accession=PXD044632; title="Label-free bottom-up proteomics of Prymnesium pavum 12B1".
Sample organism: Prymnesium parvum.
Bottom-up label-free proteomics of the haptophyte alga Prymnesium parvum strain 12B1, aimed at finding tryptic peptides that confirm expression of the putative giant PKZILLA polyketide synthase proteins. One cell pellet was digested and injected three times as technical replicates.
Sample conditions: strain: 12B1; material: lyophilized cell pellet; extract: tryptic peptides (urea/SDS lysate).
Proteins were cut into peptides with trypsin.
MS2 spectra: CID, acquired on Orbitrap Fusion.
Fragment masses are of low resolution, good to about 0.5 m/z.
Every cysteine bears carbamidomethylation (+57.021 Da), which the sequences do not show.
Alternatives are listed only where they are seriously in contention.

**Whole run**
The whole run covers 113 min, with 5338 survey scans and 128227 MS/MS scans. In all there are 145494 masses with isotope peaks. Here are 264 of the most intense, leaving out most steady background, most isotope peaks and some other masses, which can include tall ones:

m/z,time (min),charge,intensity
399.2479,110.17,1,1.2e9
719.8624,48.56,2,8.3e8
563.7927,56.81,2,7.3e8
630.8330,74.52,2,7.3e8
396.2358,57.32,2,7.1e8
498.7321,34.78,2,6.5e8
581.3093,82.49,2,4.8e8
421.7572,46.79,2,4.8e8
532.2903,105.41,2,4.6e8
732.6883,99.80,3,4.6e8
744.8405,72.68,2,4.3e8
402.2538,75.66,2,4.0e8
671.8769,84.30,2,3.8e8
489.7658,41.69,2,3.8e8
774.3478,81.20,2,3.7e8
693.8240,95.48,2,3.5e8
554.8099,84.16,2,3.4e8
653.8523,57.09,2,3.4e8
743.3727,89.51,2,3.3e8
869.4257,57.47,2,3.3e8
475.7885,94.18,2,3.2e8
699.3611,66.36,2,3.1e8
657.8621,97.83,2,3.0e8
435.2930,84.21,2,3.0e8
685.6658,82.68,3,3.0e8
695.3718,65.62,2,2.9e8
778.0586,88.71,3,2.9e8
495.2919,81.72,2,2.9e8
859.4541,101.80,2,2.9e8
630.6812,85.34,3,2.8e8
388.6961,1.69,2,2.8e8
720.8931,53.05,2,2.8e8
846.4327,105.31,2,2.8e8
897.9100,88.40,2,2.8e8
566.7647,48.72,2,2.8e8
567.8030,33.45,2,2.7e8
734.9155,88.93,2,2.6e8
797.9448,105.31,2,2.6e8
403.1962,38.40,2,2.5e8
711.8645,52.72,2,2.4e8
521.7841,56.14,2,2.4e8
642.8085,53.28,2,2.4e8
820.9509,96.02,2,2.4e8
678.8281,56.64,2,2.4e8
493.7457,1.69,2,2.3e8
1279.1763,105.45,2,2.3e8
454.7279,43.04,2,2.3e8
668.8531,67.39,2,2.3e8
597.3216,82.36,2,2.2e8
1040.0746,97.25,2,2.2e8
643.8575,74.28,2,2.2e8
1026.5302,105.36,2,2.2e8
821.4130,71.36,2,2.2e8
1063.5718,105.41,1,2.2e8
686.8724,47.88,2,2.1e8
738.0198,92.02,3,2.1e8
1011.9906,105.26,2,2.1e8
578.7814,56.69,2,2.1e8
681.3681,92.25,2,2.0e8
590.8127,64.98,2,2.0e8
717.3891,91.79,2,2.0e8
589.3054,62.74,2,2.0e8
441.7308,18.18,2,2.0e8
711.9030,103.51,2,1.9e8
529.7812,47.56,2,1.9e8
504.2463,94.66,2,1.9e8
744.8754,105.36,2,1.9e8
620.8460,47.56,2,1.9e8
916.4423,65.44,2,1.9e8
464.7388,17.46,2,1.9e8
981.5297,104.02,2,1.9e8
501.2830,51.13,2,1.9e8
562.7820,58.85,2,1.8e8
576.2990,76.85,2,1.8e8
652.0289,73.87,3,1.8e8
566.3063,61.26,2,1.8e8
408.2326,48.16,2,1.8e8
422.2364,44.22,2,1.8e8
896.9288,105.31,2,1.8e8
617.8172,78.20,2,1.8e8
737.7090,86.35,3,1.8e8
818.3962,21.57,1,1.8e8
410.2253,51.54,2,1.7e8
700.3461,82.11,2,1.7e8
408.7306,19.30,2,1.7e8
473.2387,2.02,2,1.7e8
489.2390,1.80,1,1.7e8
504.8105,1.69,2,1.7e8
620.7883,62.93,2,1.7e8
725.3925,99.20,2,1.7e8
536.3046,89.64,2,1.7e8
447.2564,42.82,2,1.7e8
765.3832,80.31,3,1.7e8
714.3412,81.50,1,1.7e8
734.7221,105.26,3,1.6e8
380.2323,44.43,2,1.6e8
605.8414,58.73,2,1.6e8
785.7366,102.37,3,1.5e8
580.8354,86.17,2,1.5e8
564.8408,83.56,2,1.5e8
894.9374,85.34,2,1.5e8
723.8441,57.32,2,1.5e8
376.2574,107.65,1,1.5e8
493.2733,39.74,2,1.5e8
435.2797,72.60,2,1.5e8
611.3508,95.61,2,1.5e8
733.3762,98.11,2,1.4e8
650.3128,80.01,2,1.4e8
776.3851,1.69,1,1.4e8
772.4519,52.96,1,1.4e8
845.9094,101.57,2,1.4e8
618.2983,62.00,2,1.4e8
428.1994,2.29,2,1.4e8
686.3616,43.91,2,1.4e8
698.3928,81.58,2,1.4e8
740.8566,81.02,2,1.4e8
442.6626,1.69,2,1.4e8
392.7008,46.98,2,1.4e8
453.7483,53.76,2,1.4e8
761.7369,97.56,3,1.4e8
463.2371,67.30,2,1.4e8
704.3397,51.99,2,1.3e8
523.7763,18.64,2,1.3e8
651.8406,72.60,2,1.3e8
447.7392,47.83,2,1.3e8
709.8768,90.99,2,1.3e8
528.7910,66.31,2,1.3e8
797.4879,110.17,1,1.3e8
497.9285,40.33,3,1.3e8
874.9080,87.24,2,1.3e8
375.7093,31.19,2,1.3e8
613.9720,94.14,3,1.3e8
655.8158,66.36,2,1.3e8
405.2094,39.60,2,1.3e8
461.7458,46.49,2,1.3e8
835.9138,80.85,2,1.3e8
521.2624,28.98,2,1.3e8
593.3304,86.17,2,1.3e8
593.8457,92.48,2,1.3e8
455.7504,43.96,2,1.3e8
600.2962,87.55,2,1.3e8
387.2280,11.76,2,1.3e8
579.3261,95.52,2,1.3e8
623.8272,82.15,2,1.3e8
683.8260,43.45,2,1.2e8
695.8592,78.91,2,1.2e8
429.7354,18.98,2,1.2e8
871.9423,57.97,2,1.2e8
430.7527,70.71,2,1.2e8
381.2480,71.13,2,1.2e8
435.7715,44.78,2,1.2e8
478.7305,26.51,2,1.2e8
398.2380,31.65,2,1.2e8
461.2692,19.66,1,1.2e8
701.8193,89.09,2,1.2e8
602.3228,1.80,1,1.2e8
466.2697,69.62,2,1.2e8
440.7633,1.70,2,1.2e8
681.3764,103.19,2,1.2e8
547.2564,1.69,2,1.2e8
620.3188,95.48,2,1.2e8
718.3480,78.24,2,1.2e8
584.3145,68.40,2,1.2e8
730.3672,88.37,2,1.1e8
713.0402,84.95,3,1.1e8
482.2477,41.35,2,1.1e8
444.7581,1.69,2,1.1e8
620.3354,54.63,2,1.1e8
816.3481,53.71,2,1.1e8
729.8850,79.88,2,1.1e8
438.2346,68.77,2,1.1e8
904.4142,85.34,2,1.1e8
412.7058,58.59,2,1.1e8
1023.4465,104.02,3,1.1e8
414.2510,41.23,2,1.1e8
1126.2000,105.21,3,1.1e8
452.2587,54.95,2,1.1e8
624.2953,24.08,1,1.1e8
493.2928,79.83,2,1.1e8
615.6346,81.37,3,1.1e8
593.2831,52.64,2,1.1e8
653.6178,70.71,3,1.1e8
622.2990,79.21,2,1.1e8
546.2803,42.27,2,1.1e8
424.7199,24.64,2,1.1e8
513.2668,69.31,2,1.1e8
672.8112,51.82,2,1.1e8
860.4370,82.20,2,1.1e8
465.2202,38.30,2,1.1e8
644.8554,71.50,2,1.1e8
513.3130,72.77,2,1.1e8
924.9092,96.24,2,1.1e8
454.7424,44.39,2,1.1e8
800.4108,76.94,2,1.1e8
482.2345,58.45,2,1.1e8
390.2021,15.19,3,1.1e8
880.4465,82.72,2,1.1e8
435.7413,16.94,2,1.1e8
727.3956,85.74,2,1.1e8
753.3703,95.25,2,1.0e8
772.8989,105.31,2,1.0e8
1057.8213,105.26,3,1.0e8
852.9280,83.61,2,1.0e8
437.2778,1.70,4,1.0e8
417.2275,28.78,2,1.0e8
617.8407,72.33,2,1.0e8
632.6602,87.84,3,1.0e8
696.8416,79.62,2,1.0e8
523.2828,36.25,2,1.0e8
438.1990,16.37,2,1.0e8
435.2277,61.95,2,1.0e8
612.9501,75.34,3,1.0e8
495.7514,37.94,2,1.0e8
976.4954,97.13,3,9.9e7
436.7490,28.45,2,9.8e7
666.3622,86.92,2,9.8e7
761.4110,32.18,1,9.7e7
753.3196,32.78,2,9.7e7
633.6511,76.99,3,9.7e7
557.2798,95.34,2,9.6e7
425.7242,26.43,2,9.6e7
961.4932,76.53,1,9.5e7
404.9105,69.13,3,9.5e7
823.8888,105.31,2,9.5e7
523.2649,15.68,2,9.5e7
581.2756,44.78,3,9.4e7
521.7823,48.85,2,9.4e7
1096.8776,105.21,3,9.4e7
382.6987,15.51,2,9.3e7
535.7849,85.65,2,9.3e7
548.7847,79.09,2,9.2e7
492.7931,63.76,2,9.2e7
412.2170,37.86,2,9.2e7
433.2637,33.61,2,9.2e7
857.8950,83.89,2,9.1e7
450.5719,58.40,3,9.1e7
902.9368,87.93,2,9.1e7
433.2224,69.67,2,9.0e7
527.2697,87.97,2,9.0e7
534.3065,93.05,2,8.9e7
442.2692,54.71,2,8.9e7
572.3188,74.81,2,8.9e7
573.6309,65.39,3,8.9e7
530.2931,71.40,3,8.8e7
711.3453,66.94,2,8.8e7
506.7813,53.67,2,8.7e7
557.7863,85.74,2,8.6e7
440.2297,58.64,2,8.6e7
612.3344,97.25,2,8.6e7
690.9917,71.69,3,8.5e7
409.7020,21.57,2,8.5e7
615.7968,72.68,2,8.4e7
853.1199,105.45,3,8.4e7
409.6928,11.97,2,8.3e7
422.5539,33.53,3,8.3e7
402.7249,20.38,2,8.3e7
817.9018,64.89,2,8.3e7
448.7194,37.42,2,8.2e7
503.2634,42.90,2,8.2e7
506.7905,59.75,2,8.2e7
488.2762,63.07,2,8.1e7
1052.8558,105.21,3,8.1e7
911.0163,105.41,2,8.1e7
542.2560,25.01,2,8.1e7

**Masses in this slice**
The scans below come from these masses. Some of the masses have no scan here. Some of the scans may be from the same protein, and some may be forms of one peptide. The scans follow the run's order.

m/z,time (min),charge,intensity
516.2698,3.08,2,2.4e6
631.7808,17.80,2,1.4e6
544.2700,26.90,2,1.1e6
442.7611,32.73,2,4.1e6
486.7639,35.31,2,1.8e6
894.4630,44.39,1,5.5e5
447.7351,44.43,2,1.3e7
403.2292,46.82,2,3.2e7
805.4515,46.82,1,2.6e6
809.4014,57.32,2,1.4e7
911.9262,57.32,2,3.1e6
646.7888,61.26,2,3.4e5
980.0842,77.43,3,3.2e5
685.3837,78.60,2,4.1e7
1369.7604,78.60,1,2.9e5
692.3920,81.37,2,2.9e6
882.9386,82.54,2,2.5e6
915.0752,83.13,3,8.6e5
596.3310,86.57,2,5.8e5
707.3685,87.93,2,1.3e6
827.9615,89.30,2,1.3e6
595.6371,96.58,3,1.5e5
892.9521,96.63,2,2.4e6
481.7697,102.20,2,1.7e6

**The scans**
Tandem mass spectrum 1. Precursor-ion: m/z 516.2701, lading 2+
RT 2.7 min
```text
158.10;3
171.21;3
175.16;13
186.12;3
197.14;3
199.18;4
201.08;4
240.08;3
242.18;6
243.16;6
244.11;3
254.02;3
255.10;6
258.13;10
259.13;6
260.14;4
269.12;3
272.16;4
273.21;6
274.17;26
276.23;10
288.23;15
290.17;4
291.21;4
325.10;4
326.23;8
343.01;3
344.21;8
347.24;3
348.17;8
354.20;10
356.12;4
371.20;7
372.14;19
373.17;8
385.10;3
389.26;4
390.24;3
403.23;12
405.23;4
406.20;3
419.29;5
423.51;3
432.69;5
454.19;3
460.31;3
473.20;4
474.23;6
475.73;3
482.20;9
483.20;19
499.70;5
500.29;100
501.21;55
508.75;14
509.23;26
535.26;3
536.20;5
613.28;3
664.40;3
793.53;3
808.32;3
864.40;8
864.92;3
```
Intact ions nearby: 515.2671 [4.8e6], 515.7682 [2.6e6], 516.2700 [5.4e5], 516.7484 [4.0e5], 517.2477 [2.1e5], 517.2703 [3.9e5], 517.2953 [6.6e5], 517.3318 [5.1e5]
Annotated peaks: no ion series assigned
Proposed peptide: unassigned

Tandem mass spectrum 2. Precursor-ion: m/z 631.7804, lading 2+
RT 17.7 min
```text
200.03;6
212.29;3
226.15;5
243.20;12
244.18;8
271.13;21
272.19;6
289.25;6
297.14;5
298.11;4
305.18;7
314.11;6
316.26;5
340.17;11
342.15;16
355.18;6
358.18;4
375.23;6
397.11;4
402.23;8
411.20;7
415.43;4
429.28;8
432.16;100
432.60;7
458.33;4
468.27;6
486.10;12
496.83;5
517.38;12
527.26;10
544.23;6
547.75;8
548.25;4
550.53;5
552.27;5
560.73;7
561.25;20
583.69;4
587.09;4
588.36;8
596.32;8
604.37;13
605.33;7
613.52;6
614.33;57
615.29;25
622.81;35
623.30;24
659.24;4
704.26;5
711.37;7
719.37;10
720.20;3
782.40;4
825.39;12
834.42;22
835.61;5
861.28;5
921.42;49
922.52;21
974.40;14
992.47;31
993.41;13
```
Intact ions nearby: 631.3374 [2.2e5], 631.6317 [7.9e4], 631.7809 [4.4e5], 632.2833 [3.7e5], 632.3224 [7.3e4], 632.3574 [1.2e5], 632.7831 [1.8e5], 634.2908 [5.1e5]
Annotated peaks:
- 289.25: y2+ +NR
- 402.23: y3+ +I
- 517.38: y4+ +D
- 604.37: y5+ +S
- 719.37: y6+ +D
- 834.42: y7+ +D
- 921.42: y8+ +S
- 992.47: y9+ +A
- 496.83: y9++
- 596.32: y12++ +AGA
- 271.13: b4+
- 342.15: b5+ +A
- 429.28: b6+ +S
- 544.23: b7+ +D
- 659.24: b8+ +D
- 861.28: b10+ +SD
- 974.40: b11+ +I
- 411.20: b6-H2O+
- 243.20: a4+
- 622.81: p-H2O++
- 720.20: y6+ isotope
- 835.61: y7+ isotope
- 922.52: y8+ isotope
- 993.41: y9+ isotope
Proposed peptide: AAGAASDDSDINR, 99%

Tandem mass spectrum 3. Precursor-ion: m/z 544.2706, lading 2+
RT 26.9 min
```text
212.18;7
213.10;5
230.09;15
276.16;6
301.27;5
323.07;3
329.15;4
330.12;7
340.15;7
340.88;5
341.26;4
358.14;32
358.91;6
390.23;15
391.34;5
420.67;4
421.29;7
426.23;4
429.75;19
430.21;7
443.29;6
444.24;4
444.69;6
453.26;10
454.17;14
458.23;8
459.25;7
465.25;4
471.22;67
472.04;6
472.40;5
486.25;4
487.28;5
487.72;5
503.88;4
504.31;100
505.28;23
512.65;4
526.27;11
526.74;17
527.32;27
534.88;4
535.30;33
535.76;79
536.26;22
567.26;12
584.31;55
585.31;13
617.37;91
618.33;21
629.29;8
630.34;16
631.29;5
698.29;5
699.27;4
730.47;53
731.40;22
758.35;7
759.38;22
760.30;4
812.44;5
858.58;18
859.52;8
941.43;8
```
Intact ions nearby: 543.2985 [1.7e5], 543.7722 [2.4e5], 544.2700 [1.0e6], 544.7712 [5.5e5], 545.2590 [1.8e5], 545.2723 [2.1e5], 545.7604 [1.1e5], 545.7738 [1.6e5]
Annotated peaks:
- 276.16: y2+ +EK
- 390.23: y3+ +N
- 504.31: y4+ +N
- 617.37: y5+ +I
- 730.47: y6+ +L
- 858.58: y7+ +Q
- 429.75: y7++
- 230.09: b2+ +DN
- 358.14: b3+ +Q
- 471.22: b4+ +L
- 584.31: b5+ +I
- 698.29: b6+ +N
- 812.44: b7+ +N
- 941.43: b8+ +E
- 486.25: y4-H2O+
- 212.18: b2-H2O+
- 340.15: b3-H2O+
- 453.26: b4-H2O+
- 454.17: b4-NH3+
- 567.26: b5-NH3+
- 330.12: a3+
- 443.29: a4+
- 535.76: p-H2O++
- 391.34: y3+ isotope
- 472.04: b4+ isotope
- 505.28: y4+ isotope
- 585.31: b5+ isotope
- 618.33: y5+ isotope
- 731.40: y6+ isotope
- 859.52: y7+ isotope
Proposed peptide: DNQLINNEK, 99%

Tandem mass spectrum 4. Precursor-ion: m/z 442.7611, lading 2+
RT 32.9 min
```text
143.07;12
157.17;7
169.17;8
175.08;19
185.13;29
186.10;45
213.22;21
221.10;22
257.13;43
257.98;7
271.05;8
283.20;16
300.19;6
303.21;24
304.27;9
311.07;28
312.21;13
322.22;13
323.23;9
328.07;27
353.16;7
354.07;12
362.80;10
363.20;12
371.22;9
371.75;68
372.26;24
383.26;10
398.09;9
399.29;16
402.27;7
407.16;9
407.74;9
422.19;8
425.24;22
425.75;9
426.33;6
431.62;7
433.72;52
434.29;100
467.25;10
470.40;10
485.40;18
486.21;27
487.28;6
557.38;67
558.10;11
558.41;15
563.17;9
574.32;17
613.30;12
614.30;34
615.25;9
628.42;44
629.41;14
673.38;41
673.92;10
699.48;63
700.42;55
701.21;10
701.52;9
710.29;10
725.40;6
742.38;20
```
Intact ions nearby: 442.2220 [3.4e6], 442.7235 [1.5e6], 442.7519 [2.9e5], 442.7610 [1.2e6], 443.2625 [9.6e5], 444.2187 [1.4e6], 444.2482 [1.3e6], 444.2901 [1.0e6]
Annotated peaks:
- 470.40: y4+
- 557.38: y5+ +S
- 628.42: y6+ +A
- 699.48: y7+ +A
- 186.10: b2+ +AN
- 257.13: b3+ +A
- 328.07: b4+ +A
- 169.17: b2-NH3+
- 300.19: a4+
- 433.72: p-H2O++
- 629.41: y6+ isotope
Proposed peptide: ANAASPLIK, 99%

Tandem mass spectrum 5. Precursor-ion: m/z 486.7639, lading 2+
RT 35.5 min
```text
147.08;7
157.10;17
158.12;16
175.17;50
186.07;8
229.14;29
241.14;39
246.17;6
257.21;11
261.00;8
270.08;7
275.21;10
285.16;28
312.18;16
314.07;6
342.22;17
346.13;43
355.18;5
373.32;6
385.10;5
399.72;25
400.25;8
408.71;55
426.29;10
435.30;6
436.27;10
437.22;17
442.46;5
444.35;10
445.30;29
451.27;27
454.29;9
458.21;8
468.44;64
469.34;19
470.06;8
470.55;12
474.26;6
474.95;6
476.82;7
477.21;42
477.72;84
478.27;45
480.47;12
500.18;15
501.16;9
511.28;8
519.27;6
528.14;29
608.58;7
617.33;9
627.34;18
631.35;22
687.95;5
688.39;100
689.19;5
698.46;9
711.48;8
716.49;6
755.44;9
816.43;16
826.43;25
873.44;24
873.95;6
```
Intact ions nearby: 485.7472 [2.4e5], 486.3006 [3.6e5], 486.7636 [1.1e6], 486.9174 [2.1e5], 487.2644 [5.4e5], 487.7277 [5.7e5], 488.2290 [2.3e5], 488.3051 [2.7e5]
Annotated peaks:
- 147.08: y1+ +K
- 275.21: y2+ +Q
- 346.13: y3+ +A
- 445.30: y4+ +V
- 631.35: y5+ +W
- 688.39: y6+ +G
- 816.43: y7+ +Q
- 408.71: y7++
- 873.44: y8+ +G
- 437.22: y8++
- 157.10: b2+ +VG
- 285.16: b3+ +Q
- 342.22: b4+ +G
- 528.14: b5+ +W
- 627.34: b6+ +V
- 698.46: b7+ +A
- 826.43: b8+ +Q
- 511.28: b5-NH3+
- 257.21: a3+ or y2-H2O+
- 477.72: p-H2O++
Proposed peptide: VGQGWVAQK, 99%

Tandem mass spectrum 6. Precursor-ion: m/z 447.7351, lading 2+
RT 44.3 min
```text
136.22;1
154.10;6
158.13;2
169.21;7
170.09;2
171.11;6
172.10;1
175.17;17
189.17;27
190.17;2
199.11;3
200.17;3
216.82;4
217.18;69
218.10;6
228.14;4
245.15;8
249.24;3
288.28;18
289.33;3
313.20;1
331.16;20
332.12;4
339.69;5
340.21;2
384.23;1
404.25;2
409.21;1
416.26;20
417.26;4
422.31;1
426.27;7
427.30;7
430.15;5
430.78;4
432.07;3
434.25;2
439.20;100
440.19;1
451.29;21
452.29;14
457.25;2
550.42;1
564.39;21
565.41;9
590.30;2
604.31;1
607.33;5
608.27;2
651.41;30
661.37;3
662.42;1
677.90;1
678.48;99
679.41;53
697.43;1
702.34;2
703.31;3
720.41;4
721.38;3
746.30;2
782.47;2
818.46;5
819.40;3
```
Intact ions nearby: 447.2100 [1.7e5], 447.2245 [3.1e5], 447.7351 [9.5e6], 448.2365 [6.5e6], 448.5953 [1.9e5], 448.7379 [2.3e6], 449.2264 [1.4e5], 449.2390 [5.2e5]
Annotated peaks:
- 175.17: y1+ +R
- 288.28: y2+ +L
- 451.29: y3+ +Y
- 564.39: y4+ +L
- 678.48: y5+ +N
- 217.18: b2+ +SE
- 331.16: b3+ +N
- 607.33: b5+ +LY
- 720.41: b6+ +L
- 434.25: y3-NH3+
- 661.37: y5-NH3+
- 199.11: b2-H2O+
- 426.27: b4-H2O+
- 427.30: b4-NH3+
- 590.30: b5-NH3+
- 703.31: b6-NH3+
- 189.17: a2+
- 416.26: a4+
- 439.20: p-H2O++
- 565.41: y4+ isotope
- 608.27: b5+ isotope
- 662.42: y5-NH3+ isotope
- 679.41: y5+ isotope
Proposed peptide: SENLYLR, 99%

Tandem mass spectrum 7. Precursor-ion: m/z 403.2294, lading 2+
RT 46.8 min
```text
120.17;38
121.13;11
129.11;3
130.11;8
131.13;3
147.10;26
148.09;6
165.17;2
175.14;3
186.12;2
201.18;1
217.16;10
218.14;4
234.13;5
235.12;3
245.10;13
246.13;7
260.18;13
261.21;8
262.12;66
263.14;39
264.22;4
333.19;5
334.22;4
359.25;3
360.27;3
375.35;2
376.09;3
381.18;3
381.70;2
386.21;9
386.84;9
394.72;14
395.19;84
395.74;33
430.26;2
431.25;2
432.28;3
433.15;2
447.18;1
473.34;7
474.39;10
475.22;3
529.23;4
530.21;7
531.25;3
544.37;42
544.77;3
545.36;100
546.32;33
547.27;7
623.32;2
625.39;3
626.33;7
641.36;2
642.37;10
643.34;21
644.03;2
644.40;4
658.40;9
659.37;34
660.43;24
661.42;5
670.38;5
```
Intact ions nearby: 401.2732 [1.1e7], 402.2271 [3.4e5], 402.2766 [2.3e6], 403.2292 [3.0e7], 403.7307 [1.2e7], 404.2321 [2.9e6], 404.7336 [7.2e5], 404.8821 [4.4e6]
Annotated peaks:
- 147.10: y1+ +K
- 260.18: y2+ +L
- 359.25: y3+ +V
- 473.34: y4+ +N
- 544.37: y5+ +A
- 658.40: y6+ +N
- 262.12: b2+ +FN
- 333.19: b3+ +A
- 447.18: b4+ +N
- 659.37: b6+ +VL
- 129.11: y1-H2O+
- 130.11: y1-NH3+
- 245.10: b2-NH3+
- 529.23: b5-NH3+
- 642.37: b6-NH3+
- 234.13: a2+
- 395.19: p-NH3++
Proposed peptide: FNANVLK, 99%

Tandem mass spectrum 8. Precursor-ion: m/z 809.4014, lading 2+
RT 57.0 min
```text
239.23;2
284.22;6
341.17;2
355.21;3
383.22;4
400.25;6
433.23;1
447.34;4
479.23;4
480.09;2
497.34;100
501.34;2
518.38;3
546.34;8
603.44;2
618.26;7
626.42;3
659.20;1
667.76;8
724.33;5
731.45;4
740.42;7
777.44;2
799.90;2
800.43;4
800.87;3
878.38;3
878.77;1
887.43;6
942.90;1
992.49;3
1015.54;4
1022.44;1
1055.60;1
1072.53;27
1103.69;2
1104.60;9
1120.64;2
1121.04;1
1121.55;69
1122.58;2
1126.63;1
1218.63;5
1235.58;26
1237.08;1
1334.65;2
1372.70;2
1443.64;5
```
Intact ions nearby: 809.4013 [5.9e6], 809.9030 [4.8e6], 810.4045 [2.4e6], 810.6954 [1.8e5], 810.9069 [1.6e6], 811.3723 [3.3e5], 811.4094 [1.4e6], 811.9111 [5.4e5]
Annotated peaks:
- 731.45: y6+
- 878.38: y7+ +F
- 1015.54: y8+ +H
- 603.44: b6+
- 740.42: b7+ +H
- 887.43: b8+ +F
- 1443.64: b13+
- 626.42: y5-H2O+
- 1072.53: b10-NH3+
- 800.43: p-H2O++
Proposed peptide: MLSSSPHFSDLLQR, 60% / something unlisted, 40%

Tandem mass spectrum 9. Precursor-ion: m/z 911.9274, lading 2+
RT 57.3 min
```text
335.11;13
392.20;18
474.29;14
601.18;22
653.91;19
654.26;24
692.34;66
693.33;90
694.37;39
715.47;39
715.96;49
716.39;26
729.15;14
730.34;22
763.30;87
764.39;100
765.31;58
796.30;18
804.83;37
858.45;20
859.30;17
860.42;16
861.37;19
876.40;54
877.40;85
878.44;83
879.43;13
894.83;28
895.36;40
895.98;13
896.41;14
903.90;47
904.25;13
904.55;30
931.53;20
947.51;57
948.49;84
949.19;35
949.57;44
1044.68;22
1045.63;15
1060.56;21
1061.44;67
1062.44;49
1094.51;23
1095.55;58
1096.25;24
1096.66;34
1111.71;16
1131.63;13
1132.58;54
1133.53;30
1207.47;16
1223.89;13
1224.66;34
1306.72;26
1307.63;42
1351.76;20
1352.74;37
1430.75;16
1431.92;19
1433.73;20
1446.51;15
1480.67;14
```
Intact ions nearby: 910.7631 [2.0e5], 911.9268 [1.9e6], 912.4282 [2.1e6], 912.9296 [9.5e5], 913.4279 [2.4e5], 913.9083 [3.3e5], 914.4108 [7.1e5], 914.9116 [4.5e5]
Annotated peaks:
- 335.11: y3+ +STK
- 392.20: y4+ +G
- 692.34: y7+ +NDA
- 763.30: y8+ +A
- 947.51: y10+ +AL
- 474.29: y10++
- 1094.51: y11+ +F
- 601.18: b5+
- 1060.56: b9+
- 1131.63: b10+ +A
- 858.45: b7-H2O+ or y9-H2O+
- 876.40: b7+ or y9+
- 903.90: p-NH3++
Proposed peptide: DTQQQQFALANDAGSTK, 99%

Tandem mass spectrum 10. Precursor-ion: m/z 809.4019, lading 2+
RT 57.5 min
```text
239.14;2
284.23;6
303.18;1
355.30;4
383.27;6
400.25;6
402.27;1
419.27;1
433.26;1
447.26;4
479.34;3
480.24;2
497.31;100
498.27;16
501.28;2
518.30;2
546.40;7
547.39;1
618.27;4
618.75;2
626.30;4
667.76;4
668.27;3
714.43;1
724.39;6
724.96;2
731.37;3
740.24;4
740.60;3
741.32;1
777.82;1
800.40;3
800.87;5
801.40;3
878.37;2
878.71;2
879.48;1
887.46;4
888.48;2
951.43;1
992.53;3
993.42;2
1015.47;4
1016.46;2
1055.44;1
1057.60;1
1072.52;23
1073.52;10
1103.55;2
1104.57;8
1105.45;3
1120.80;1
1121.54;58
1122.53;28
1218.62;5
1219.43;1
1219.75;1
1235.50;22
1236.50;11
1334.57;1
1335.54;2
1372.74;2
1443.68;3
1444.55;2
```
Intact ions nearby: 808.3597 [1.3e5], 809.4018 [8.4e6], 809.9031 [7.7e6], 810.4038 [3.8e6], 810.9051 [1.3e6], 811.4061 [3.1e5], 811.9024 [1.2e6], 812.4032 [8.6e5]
Annotated peaks:
- 303.18: y2+ +QR
- 731.37: y6+
- 1015.47: y8+ +HF
- 740.24: b7+
- 887.46: b8+ +F
- 1443.68: b13+
- 626.30: y5-H2O+
- 800.40: p-H2O++
- 888.48: b8+ isotope
- 1016.46: y8+ isotope
- 1444.55: b13+ isotope
Proposed peptide: MLSSSPHFSDLLQR, 75% / something unlisted, 25%

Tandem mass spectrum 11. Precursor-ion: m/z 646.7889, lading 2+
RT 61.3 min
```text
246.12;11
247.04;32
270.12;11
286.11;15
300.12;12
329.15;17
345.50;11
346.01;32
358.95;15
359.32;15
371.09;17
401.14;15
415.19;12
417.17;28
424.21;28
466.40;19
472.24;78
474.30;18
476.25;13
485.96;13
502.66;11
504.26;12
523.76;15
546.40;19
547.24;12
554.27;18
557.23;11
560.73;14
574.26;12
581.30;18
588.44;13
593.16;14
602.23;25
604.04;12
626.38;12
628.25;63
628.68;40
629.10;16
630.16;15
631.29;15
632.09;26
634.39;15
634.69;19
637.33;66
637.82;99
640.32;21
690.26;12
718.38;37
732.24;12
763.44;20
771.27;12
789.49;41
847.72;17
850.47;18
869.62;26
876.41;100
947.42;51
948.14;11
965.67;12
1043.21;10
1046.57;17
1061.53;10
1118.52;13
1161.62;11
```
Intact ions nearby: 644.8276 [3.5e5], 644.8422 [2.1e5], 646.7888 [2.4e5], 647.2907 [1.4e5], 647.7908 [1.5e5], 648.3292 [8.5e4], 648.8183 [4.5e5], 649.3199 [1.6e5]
Annotated peaks:
- 474.30: y4+
- 718.38: y6+ +DE
- 789.49: y7+ +A
- 876.41: y8+ +S
- 947.42: y9+ +A
- 1046.57: y10+ +V
- 523.76: y10++
- 1161.62: y11+ +D
- 581.30: y11++
- 247.04: b2+ +MD
- 346.01: b3+ +V
- 417.17: b4+ +A
- 504.26: b5+ +S
- 690.26: b7+ +AD
- 1061.53: b10+ +EEL
- 1118.52: b11+ +G
- 557.23: b6-H2O+
- 476.25: a5+
- 637.82: p-H2O++
Proposed peptide: MDVASADEELGR, 99%

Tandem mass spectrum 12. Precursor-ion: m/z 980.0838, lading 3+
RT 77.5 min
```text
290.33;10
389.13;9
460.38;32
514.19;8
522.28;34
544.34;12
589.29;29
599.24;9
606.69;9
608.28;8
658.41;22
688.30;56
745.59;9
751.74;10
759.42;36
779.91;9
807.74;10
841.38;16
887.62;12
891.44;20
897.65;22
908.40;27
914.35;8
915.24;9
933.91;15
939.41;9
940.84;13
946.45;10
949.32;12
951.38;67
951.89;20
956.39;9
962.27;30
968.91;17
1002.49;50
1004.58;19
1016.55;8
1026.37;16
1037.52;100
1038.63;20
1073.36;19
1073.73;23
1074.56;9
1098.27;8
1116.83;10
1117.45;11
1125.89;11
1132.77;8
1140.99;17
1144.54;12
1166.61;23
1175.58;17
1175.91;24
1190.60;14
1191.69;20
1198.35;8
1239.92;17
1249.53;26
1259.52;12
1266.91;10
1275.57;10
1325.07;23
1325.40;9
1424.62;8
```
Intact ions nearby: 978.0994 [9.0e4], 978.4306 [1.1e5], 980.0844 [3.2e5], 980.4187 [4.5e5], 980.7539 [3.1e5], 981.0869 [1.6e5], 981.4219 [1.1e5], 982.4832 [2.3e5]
Annotated peaks:
- 290.33: y2+ +DR
- 389.13: y3+ +V
- 460.38: y4+ +A
- 589.29: y5+ +E
- 688.30: y6+ +V
- 759.42: y7+ +A
- 887.62: y8+ +Q
- 1002.49: y9+ +D
- 1073.73: y10+ +A
- 1144.54: y11+ +A
- 1259.52: y12+ +D
- 951.38: y18++
- 1140.99: y21++ +SYE
- 1198.35: y22++ +N
- 544.34: b5+
- 658.41: b6+ +N
- 908.40: b8+ +SY
- 1037.52: b9+ +E
- 1249.53: b11+ +PD
- 968.91: b18++
- 1026.37: b19++ +D
- 1125.89: b21++ +QA
- 1175.91: b22++ +V
- 1239.92: b23++ +E
- 1275.57: b24++ +A
- 1325.07: b25++ +V
- 891.44: b8-NH3+
- 1166.61: b22-H2O++
- 1038.63: b9+ isotope
- 1074.56: y10+ isotope
Proposed peptide: RSSNVNSYEPDEGDEDAADQAVEAVDR, 99%

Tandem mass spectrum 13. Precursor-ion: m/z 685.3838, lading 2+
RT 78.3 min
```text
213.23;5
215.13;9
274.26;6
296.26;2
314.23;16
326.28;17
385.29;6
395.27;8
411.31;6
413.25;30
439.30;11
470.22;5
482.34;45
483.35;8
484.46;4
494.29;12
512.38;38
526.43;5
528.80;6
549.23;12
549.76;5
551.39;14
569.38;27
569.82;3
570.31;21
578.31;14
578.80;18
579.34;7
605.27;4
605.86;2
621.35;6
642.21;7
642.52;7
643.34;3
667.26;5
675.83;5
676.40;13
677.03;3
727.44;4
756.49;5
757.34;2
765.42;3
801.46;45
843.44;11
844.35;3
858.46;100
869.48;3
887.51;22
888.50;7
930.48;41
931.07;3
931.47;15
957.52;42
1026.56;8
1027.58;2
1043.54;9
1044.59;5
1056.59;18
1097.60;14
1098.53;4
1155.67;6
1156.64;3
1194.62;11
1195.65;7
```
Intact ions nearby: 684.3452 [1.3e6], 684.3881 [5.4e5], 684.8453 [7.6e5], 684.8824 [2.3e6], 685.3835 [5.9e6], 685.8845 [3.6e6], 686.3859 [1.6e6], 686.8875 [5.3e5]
Annotated peaks:
- 274.26: y2+ +VR
- 605.27: y5+ +TDD
- 801.46: y7+ +PV
- 858.46: y8+ +G
- 957.52: y9+ +V
- 1056.59: y10+ +V
- 528.80: y10++
- 1155.67: y11+ +V
- 578.80: y11++
- 215.13: b2+ +TL
- 314.23: b3+ +V
- 413.25: b4+ +V
- 512.38: b5+ +V
- 569.38: b6+ +G
- 765.42: b8+ +PV
- 1195.65: b12+
- 296.26: b3-H2O+
- 395.27: b4-H2O+
- 494.29: b5-H2O+
- 551.39: b6-H2O+
- 385.29: a4+
- 676.40: p-H2O++
- 1156.64: y11+ isotope
Proposed peptide: TLVVVGPVTDDVR, 99%

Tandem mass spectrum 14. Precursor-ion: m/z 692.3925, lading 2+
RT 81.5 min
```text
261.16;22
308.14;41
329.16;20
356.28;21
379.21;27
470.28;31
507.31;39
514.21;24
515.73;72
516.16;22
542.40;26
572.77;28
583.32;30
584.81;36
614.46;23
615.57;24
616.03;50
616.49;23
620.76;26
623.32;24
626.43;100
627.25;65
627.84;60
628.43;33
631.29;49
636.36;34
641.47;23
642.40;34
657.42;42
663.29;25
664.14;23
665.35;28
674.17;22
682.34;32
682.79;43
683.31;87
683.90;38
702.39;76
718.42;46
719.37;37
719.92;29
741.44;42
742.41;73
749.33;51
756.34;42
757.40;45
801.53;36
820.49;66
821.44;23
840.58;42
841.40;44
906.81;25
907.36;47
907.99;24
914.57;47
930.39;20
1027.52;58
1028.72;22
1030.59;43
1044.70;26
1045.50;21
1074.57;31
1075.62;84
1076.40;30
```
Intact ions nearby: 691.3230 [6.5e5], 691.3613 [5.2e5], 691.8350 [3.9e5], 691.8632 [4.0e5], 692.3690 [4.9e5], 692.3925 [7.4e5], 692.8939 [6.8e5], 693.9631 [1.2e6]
Annotated peaks:
- 631.29: y6+
- 702.39: y7+ +A
- 801.53: y8+ +V
- 914.57: y9+ +L
- 1027.52: y10+ +I
- 470.28: b4+
- 583.32: b5+ +L
- 682.34: b6+ +V
- 665.35: b6-NH3+
- 329.16: a3+
- 683.31: p-H2O++
Proposed peptide: LENILVAQDGALK, 90%

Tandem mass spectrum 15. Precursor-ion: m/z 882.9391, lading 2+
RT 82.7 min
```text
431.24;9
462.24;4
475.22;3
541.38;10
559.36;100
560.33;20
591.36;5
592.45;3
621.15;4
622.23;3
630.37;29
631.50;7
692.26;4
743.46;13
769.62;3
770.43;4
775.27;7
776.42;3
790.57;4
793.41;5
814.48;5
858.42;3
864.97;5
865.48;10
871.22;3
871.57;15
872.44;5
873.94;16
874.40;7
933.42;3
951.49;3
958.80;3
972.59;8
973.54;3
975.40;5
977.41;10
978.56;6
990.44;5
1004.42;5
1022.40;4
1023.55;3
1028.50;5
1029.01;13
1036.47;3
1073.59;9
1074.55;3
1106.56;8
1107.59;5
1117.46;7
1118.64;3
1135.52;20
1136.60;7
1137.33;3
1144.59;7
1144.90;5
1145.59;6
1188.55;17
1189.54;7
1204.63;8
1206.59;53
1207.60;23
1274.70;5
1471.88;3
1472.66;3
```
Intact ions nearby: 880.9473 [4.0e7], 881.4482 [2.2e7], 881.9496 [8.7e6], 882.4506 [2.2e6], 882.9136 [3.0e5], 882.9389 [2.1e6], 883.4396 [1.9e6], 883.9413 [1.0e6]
Annotated peaks:
- 462.24: y4+
- 559.36: y5+ +P
- 630.37: y6+ +A
- 743.46: y7+ +I
- 814.48: y8+ +A
- 871.57: y9+ +G
- 972.59: y10+ +T
- 1073.59: y11+ +T
- 1144.59: y12+ +A
- 621.15: b6+
- 692.26: b7+ +A
- 793.41: b8+ +T
- 951.49: b10+ +TG
- 1022.40: b11+ +A
- 1135.52: b12+ +I
- 1206.59: b13+ +A
- 541.38: y5-H2O+
- 775.27: b8-H2O+
- 933.42: b10-H2O+
- 1004.42: b11-H2O+
- 1117.46: b12-H2O+
- 1188.55: b13-H2O+
- 873.94: p-H2O++
- 560.33: y5+ isotope
- 631.50: y6+ isotope
- 776.42: b8-H2O+ isotope
- 872.44: y9+ isotope
- 973.54: y10+ isotope
- 1023.55: b11+ isotope
- 1074.55: y11+ isotope
- 1118.64: b12-H2O+ isotope
- 1136.60: b12+ isotope
- 1189.54: b13-H2O+ isotope
- 1207.60: b13+ isotope
Proposed peptide: FGESAEATTGAIAPPAFK, 99%

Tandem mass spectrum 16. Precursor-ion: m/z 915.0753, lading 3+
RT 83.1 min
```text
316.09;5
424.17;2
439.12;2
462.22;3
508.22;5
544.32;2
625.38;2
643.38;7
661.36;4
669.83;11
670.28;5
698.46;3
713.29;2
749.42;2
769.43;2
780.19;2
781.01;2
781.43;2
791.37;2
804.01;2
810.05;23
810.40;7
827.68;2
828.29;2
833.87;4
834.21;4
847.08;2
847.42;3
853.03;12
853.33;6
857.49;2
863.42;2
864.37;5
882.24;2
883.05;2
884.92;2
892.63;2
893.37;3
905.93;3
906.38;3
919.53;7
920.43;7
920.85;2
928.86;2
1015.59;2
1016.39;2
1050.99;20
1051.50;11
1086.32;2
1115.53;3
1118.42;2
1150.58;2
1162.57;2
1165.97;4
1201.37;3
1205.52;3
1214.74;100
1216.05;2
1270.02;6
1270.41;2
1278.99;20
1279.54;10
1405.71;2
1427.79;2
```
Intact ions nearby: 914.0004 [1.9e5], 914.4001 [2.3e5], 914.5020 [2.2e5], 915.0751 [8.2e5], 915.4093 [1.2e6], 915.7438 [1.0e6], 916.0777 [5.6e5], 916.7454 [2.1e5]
Annotated peaks:
- 661.36: y5+
- 847.42: y6+ +W
- 669.83: y11++
- 713.29: y12++ +S
- 864.37: y15++ +SSQ
- 1050.99: y18++ +PFE
- 1115.53: y19++ +E
- 1165.97: y20++ +T
- 1214.74: y21++ +P
- 810.05: y21+++
- 1278.99: y22++ +E
- 853.03: y22+++
- 316.09: b3+ +SVE
- 1016.39: b9+
- 1405.71: b13+
- 791.37: b15-H2O++
- 1162.57: a11+
Proposed peptide: SVEPTEPFESSQSPPEPAWGYEHR, 99%

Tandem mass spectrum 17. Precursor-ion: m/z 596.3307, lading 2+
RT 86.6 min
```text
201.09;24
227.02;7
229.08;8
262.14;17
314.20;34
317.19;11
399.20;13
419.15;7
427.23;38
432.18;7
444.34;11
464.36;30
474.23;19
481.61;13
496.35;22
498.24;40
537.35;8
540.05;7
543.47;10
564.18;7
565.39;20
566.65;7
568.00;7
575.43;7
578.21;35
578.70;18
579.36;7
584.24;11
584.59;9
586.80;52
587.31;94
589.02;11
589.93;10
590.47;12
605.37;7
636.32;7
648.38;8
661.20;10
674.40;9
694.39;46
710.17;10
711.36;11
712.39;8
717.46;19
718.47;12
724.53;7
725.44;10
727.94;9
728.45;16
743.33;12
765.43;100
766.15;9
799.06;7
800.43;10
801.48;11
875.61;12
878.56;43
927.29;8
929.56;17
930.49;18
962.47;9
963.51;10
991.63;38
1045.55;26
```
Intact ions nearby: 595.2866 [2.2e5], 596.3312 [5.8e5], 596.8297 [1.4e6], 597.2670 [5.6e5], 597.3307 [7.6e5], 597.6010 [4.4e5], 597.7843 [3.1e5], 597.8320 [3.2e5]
Annotated peaks:
- 317.19: y3+ +AVK
- 464.36: y4+ +F
- 565.39: y5+ +T
- 694.39: y6+ +E
- 765.43: y7+ +A
- 878.56: y8+ +L
- 991.63: y9+ +L
- 496.35: y9++
- 201.09: b2+ +AE
- 314.20: b3+ +L
- 427.23: b4+ +L
- 498.24: b5+ +A
- 728.45: b7+ +ET
- 875.61: b8+ +F
- 1045.55: b10+ +AV
- 399.20: a4+
- 587.31: p-H2O++
Proposed peptide: AELLAETFAVK, 99%

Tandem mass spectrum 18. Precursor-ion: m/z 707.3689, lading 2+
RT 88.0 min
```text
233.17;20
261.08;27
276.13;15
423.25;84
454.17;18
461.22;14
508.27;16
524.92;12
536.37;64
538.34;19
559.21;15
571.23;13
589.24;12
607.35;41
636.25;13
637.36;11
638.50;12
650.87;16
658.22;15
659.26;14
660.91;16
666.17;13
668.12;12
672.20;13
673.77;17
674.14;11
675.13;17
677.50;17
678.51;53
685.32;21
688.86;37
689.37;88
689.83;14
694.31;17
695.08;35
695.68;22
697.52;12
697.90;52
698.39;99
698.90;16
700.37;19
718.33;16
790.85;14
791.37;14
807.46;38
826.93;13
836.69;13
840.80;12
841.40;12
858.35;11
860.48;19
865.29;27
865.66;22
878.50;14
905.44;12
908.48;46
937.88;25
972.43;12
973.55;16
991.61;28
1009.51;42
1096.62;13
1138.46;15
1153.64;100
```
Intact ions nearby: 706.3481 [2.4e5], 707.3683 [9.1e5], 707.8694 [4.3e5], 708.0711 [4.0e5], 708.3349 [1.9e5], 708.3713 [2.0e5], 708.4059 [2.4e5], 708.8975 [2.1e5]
Annotated peaks:
- 276.13: y2+ +TR
- 423.25: y3+ +F
- 536.37: y4+ +I
- 678.51: y6+ +AA
- 807.46: y7+ +E
- 908.48: y8+ +T
- 1009.51: y9+ +T
- 1096.62: y10+ +S
- 1153.64: y11+ +G
- 650.87: y12++ +F
- 261.08: b2+ +IF
- 878.50: b9+
- 991.61: b10+ +I
- 1138.46: b11+ +F
- 718.33: b7-H2O+
- 860.48: b9-H2O+
- 973.55: b10-H2O+
- 233.17: a2+
- 607.35: y5+ or b6+
- 698.39: p-H2O++
Proposed peptide: IFGSTTEAAIFTR, 99%

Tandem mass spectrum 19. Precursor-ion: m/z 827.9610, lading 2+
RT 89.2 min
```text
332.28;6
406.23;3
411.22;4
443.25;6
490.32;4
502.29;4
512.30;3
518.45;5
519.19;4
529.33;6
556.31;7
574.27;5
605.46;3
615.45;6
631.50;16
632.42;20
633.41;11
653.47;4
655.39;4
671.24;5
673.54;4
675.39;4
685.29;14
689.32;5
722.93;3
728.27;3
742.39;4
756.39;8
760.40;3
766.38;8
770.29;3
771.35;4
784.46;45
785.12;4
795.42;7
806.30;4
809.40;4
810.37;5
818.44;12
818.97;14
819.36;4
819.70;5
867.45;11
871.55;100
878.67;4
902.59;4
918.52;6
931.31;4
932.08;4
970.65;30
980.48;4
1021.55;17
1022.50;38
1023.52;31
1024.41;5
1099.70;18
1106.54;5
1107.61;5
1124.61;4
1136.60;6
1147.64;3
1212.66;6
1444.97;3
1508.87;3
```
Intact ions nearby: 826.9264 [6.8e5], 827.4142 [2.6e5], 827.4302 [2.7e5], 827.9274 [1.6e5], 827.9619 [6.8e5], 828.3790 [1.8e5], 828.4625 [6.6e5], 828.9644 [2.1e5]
Annotated peaks:
- 574.27: y5+
- 675.39: y6+ +T
- 871.55: y8+ +PV
- 970.65: y9+ +V
- 1099.70: y10+ +E
- 1212.66: y11+ +L
- 443.25: b4+
- 556.31: b5+ +L
- 685.29: b6+ +E
- 784.46: b7+ +V
- 980.48: b9+ +PV
- 1508.87: b14+
- 766.38: b7-H2O+
- 818.97: p-H2O++
Proposed peptide: LEEALEVPVTSVQIK, 99%

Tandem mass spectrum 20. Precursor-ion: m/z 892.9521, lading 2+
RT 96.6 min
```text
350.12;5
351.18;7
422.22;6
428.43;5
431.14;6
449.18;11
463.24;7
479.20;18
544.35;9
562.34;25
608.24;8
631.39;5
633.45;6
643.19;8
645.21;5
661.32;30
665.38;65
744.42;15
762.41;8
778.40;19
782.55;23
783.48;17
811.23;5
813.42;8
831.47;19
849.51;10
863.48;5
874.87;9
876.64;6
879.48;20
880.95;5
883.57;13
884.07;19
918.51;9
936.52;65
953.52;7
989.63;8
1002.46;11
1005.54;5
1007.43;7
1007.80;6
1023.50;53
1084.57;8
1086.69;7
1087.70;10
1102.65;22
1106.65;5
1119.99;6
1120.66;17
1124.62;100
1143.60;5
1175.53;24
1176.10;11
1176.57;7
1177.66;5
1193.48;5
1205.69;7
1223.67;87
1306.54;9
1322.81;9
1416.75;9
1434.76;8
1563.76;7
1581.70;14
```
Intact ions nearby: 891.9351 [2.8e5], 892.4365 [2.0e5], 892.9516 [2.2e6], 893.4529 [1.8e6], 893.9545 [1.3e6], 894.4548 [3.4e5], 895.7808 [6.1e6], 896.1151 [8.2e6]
Annotated peaks:
- 351.18: y3+ +FGK
- 422.22: y4+ +A
- 479.20: y5+ +G
- 608.24: y6+ +E
- 665.38: y7+ +G
- 778.40: y8+ +L
- 879.48: y9+ +T
- 936.52: y10+ +G
- 1023.50: y11+ +S
- 1124.62: y12+ +T
- 1223.67: y13+ +V
- 1322.81: y14+ +V
- 463.24: b4+
- 562.34: b5+ +V
- 661.32: b6+ +V
- 762.41: b7+ +T
- 849.51: b8+ +S
- 1007.43: b10+ +GT
- 1120.66: b11+ +L
- 1177.66: b12+ +G
- 1434.76: b15+ +EGA
- 1581.70: b16+ +F
- 918.51: y10-H2O+
- 1005.54: y11-H2O+
- 1106.65: y12-H2O+
- 1205.69: y13-H2O+
- 544.35: b5-H2O+
- 744.42: b7-H2O+
- 831.47: b8-H2O+
- 989.63: b10-H2O+
- 1102.65: b11-H2O+
- 1416.75: b15-H2O+
- 1563.76: b16-H2O+
- 633.45: a6+
- 884.07: p-H2O++
Proposed peptide: LSDFVVTSGTLGEGAFGK, 99%

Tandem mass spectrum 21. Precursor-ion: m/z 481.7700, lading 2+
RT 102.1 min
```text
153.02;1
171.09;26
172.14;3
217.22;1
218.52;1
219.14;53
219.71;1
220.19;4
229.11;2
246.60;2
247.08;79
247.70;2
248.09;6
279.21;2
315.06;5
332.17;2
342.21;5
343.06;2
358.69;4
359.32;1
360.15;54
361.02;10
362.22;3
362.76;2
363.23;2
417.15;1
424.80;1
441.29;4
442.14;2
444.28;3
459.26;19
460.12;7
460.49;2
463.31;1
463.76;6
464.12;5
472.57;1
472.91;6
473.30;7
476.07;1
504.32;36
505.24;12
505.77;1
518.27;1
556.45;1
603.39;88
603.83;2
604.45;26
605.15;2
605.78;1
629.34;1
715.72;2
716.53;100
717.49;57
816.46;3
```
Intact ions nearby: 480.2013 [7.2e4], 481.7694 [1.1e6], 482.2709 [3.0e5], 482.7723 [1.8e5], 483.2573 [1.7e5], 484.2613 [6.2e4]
Annotated peaks:
- 504.32: y4+
- 603.39: y5+ +V
- 716.53: y6+ +I
- 358.69: y6++
- 247.08: b2+ +DM
- 360.15: b3+ +I
- 459.26: b4+ +V
- 816.46: b7+ +PFL
- 229.11: b2-H2O+
- 342.21: b3-H2O+
- 441.29: b4-H2O+
- 219.14: a2+
- 472.91: p-H2O++
- 361.02: b3+ isotope
- 460.12: b4+ isotope
- 505.24: y4+ isotope
- 717.49: y6+ isotope
Proposed peptide: DMIVPFLK, 85% / something unlisted, 15%

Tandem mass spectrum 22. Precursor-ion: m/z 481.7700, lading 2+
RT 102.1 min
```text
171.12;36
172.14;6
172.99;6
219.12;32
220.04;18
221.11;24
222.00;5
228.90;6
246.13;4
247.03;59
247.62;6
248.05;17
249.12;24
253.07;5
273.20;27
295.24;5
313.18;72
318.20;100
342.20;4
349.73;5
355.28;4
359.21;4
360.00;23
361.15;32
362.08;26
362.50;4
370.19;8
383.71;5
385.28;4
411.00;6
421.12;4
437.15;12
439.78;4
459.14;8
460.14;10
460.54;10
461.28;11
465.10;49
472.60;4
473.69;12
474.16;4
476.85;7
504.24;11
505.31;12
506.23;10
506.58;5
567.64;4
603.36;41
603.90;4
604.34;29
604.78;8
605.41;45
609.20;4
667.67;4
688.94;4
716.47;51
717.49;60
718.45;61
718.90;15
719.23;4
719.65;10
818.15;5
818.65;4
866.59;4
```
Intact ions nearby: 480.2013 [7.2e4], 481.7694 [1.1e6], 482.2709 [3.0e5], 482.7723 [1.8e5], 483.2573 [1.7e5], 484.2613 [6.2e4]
Annotated peaks: no ion series assigned
Proposed peptide: unassigned

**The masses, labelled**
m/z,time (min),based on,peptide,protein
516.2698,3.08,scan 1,unlabelled,-
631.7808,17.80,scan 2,AAGAASDDSDINR,N-acylglucosamine 2-epimerase (A0AB34IQM0)
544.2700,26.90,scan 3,DNQLINNEK,N-acylglucosamine 2-epimerase (A0AB34IQM0)
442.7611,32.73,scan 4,ANAASPLIK,PGG domain-containing protein (A0AB34ICH5)
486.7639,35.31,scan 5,VGQGWVAQK,PGG domain-containing protein (A0AB34ICH5)
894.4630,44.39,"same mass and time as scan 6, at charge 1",SENLYLR,Large ribosomal subunit protein uL15/eL18 domain-containing protein (A0AB34J2N5)
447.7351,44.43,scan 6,SENLYLR,Large ribosomal subunit protein uL15/eL18 domain-containing protein (A0AB34J2N5)
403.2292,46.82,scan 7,FNANVLK,Large ribosomal subunit protein uL15/eL18 domain-containing protein (A0AB34J2N5)
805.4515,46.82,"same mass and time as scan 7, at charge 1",FNANVLK,Large ribosomal subunit protein uL15/eL18 domain-containing protein (A0AB34J2N5)
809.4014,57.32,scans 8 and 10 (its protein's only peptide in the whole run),MLSSSPHFSDLLQR (uncertain),"Cation/H+ exchanger domain-containing protein (A0AB34IEC4), if the peptide is right (rests on one peptide)"
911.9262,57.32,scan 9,DTQQQQFALANDAGSTK,cGMP-dependent protein kinase (A0AB34J666)
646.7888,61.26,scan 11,MDVASADEELGR,Uncharacterized protein (A0AB34JA53)
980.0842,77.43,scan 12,RSSNVNSYEPDEGDEDAADQAVEAVDR,Uncharacterized protein (A0AB34K3T3)
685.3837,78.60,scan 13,TLVVVGPVTDDVR,Large ribosomal subunit protein uL15/eL18 domain-containing protein (A0AB34J2N5)
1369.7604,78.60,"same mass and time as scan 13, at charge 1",TLVVVGPVTDDVR,Large ribosomal subunit protein uL15/eL18 domain-containing protein (A0AB34J2N5)
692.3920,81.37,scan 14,LENILVAQDGALK,cGMP-dependent protein kinase (A0AB34J666)
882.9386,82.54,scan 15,FGESAEATTGAIAPPAFK,cGMP-dependent protein kinase (A0AB34J666)
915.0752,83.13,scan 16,SVEPTEPFESSQSPPEPAWGYEHR,Uncharacterized protein (A0AB34K3T3)
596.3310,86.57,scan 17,AELLAETFAVK,N-acylglucosamine 2-epimerase (A0AB34IQM0)
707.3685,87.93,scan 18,IFGSTTEAAIFTR,Uncharacterized protein (A0AB34K3T3)
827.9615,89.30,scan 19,LEEALEVPVTSVQIK,Uncharacterized protein (A0AB34K3T3)
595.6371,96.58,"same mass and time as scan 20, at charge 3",LSDFVVTSGTLGEGAFGK,cGMP-dependent protein kinase (A0AB34J666)
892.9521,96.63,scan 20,LSDFVVTSGTLGEGAFGK,cGMP-dependent protein kinase (A0AB34J666)
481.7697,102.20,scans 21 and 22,DMIVPFLK,cGMP-dependent protein kinase (A0AB34J666)

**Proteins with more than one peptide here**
- Scans 2, 3 and 17: 3 peptides of N-acylglucosamine 2-epimerase (AB1Y20_012223, A0AB34IQM0). These scans cover residues 158-170, 230-240 and 399-407 of its 430 residues.
- Scans 4 and 5: 2 peptides of PGG domain-containing protein (AB1Y20_016345, A0AB34ICH5). These scans cover residues 31-39 and 224-232 of its 234 residues.
- Scans 6, 7 and 13: 3 peptides of Large ribosomal subunit protein uL15/eL18 domain-containing protein (AB1Y20_005799, A0AB34J2N5). These scans cover residues 23-29, 46-52 and 82-94 of its 190 residues.
- Scans 9, 14, 15, 20 and 21: 5 peptides of cGMP-dependent protein kinase (AB1Y20_003883, A0AB34J666). These scans cover residues 149-156, 271-287, 293-310, 612-629 and 768-780 of its 949 residues.
- Scans 12, 16, 18 and 19: 4 peptides of Uncharacterized protein (AB1Y20_009234, A0AB34K3T3). These scans cover residues 107-133, 148-171, 205-217 and 221-235 of its 251 residues.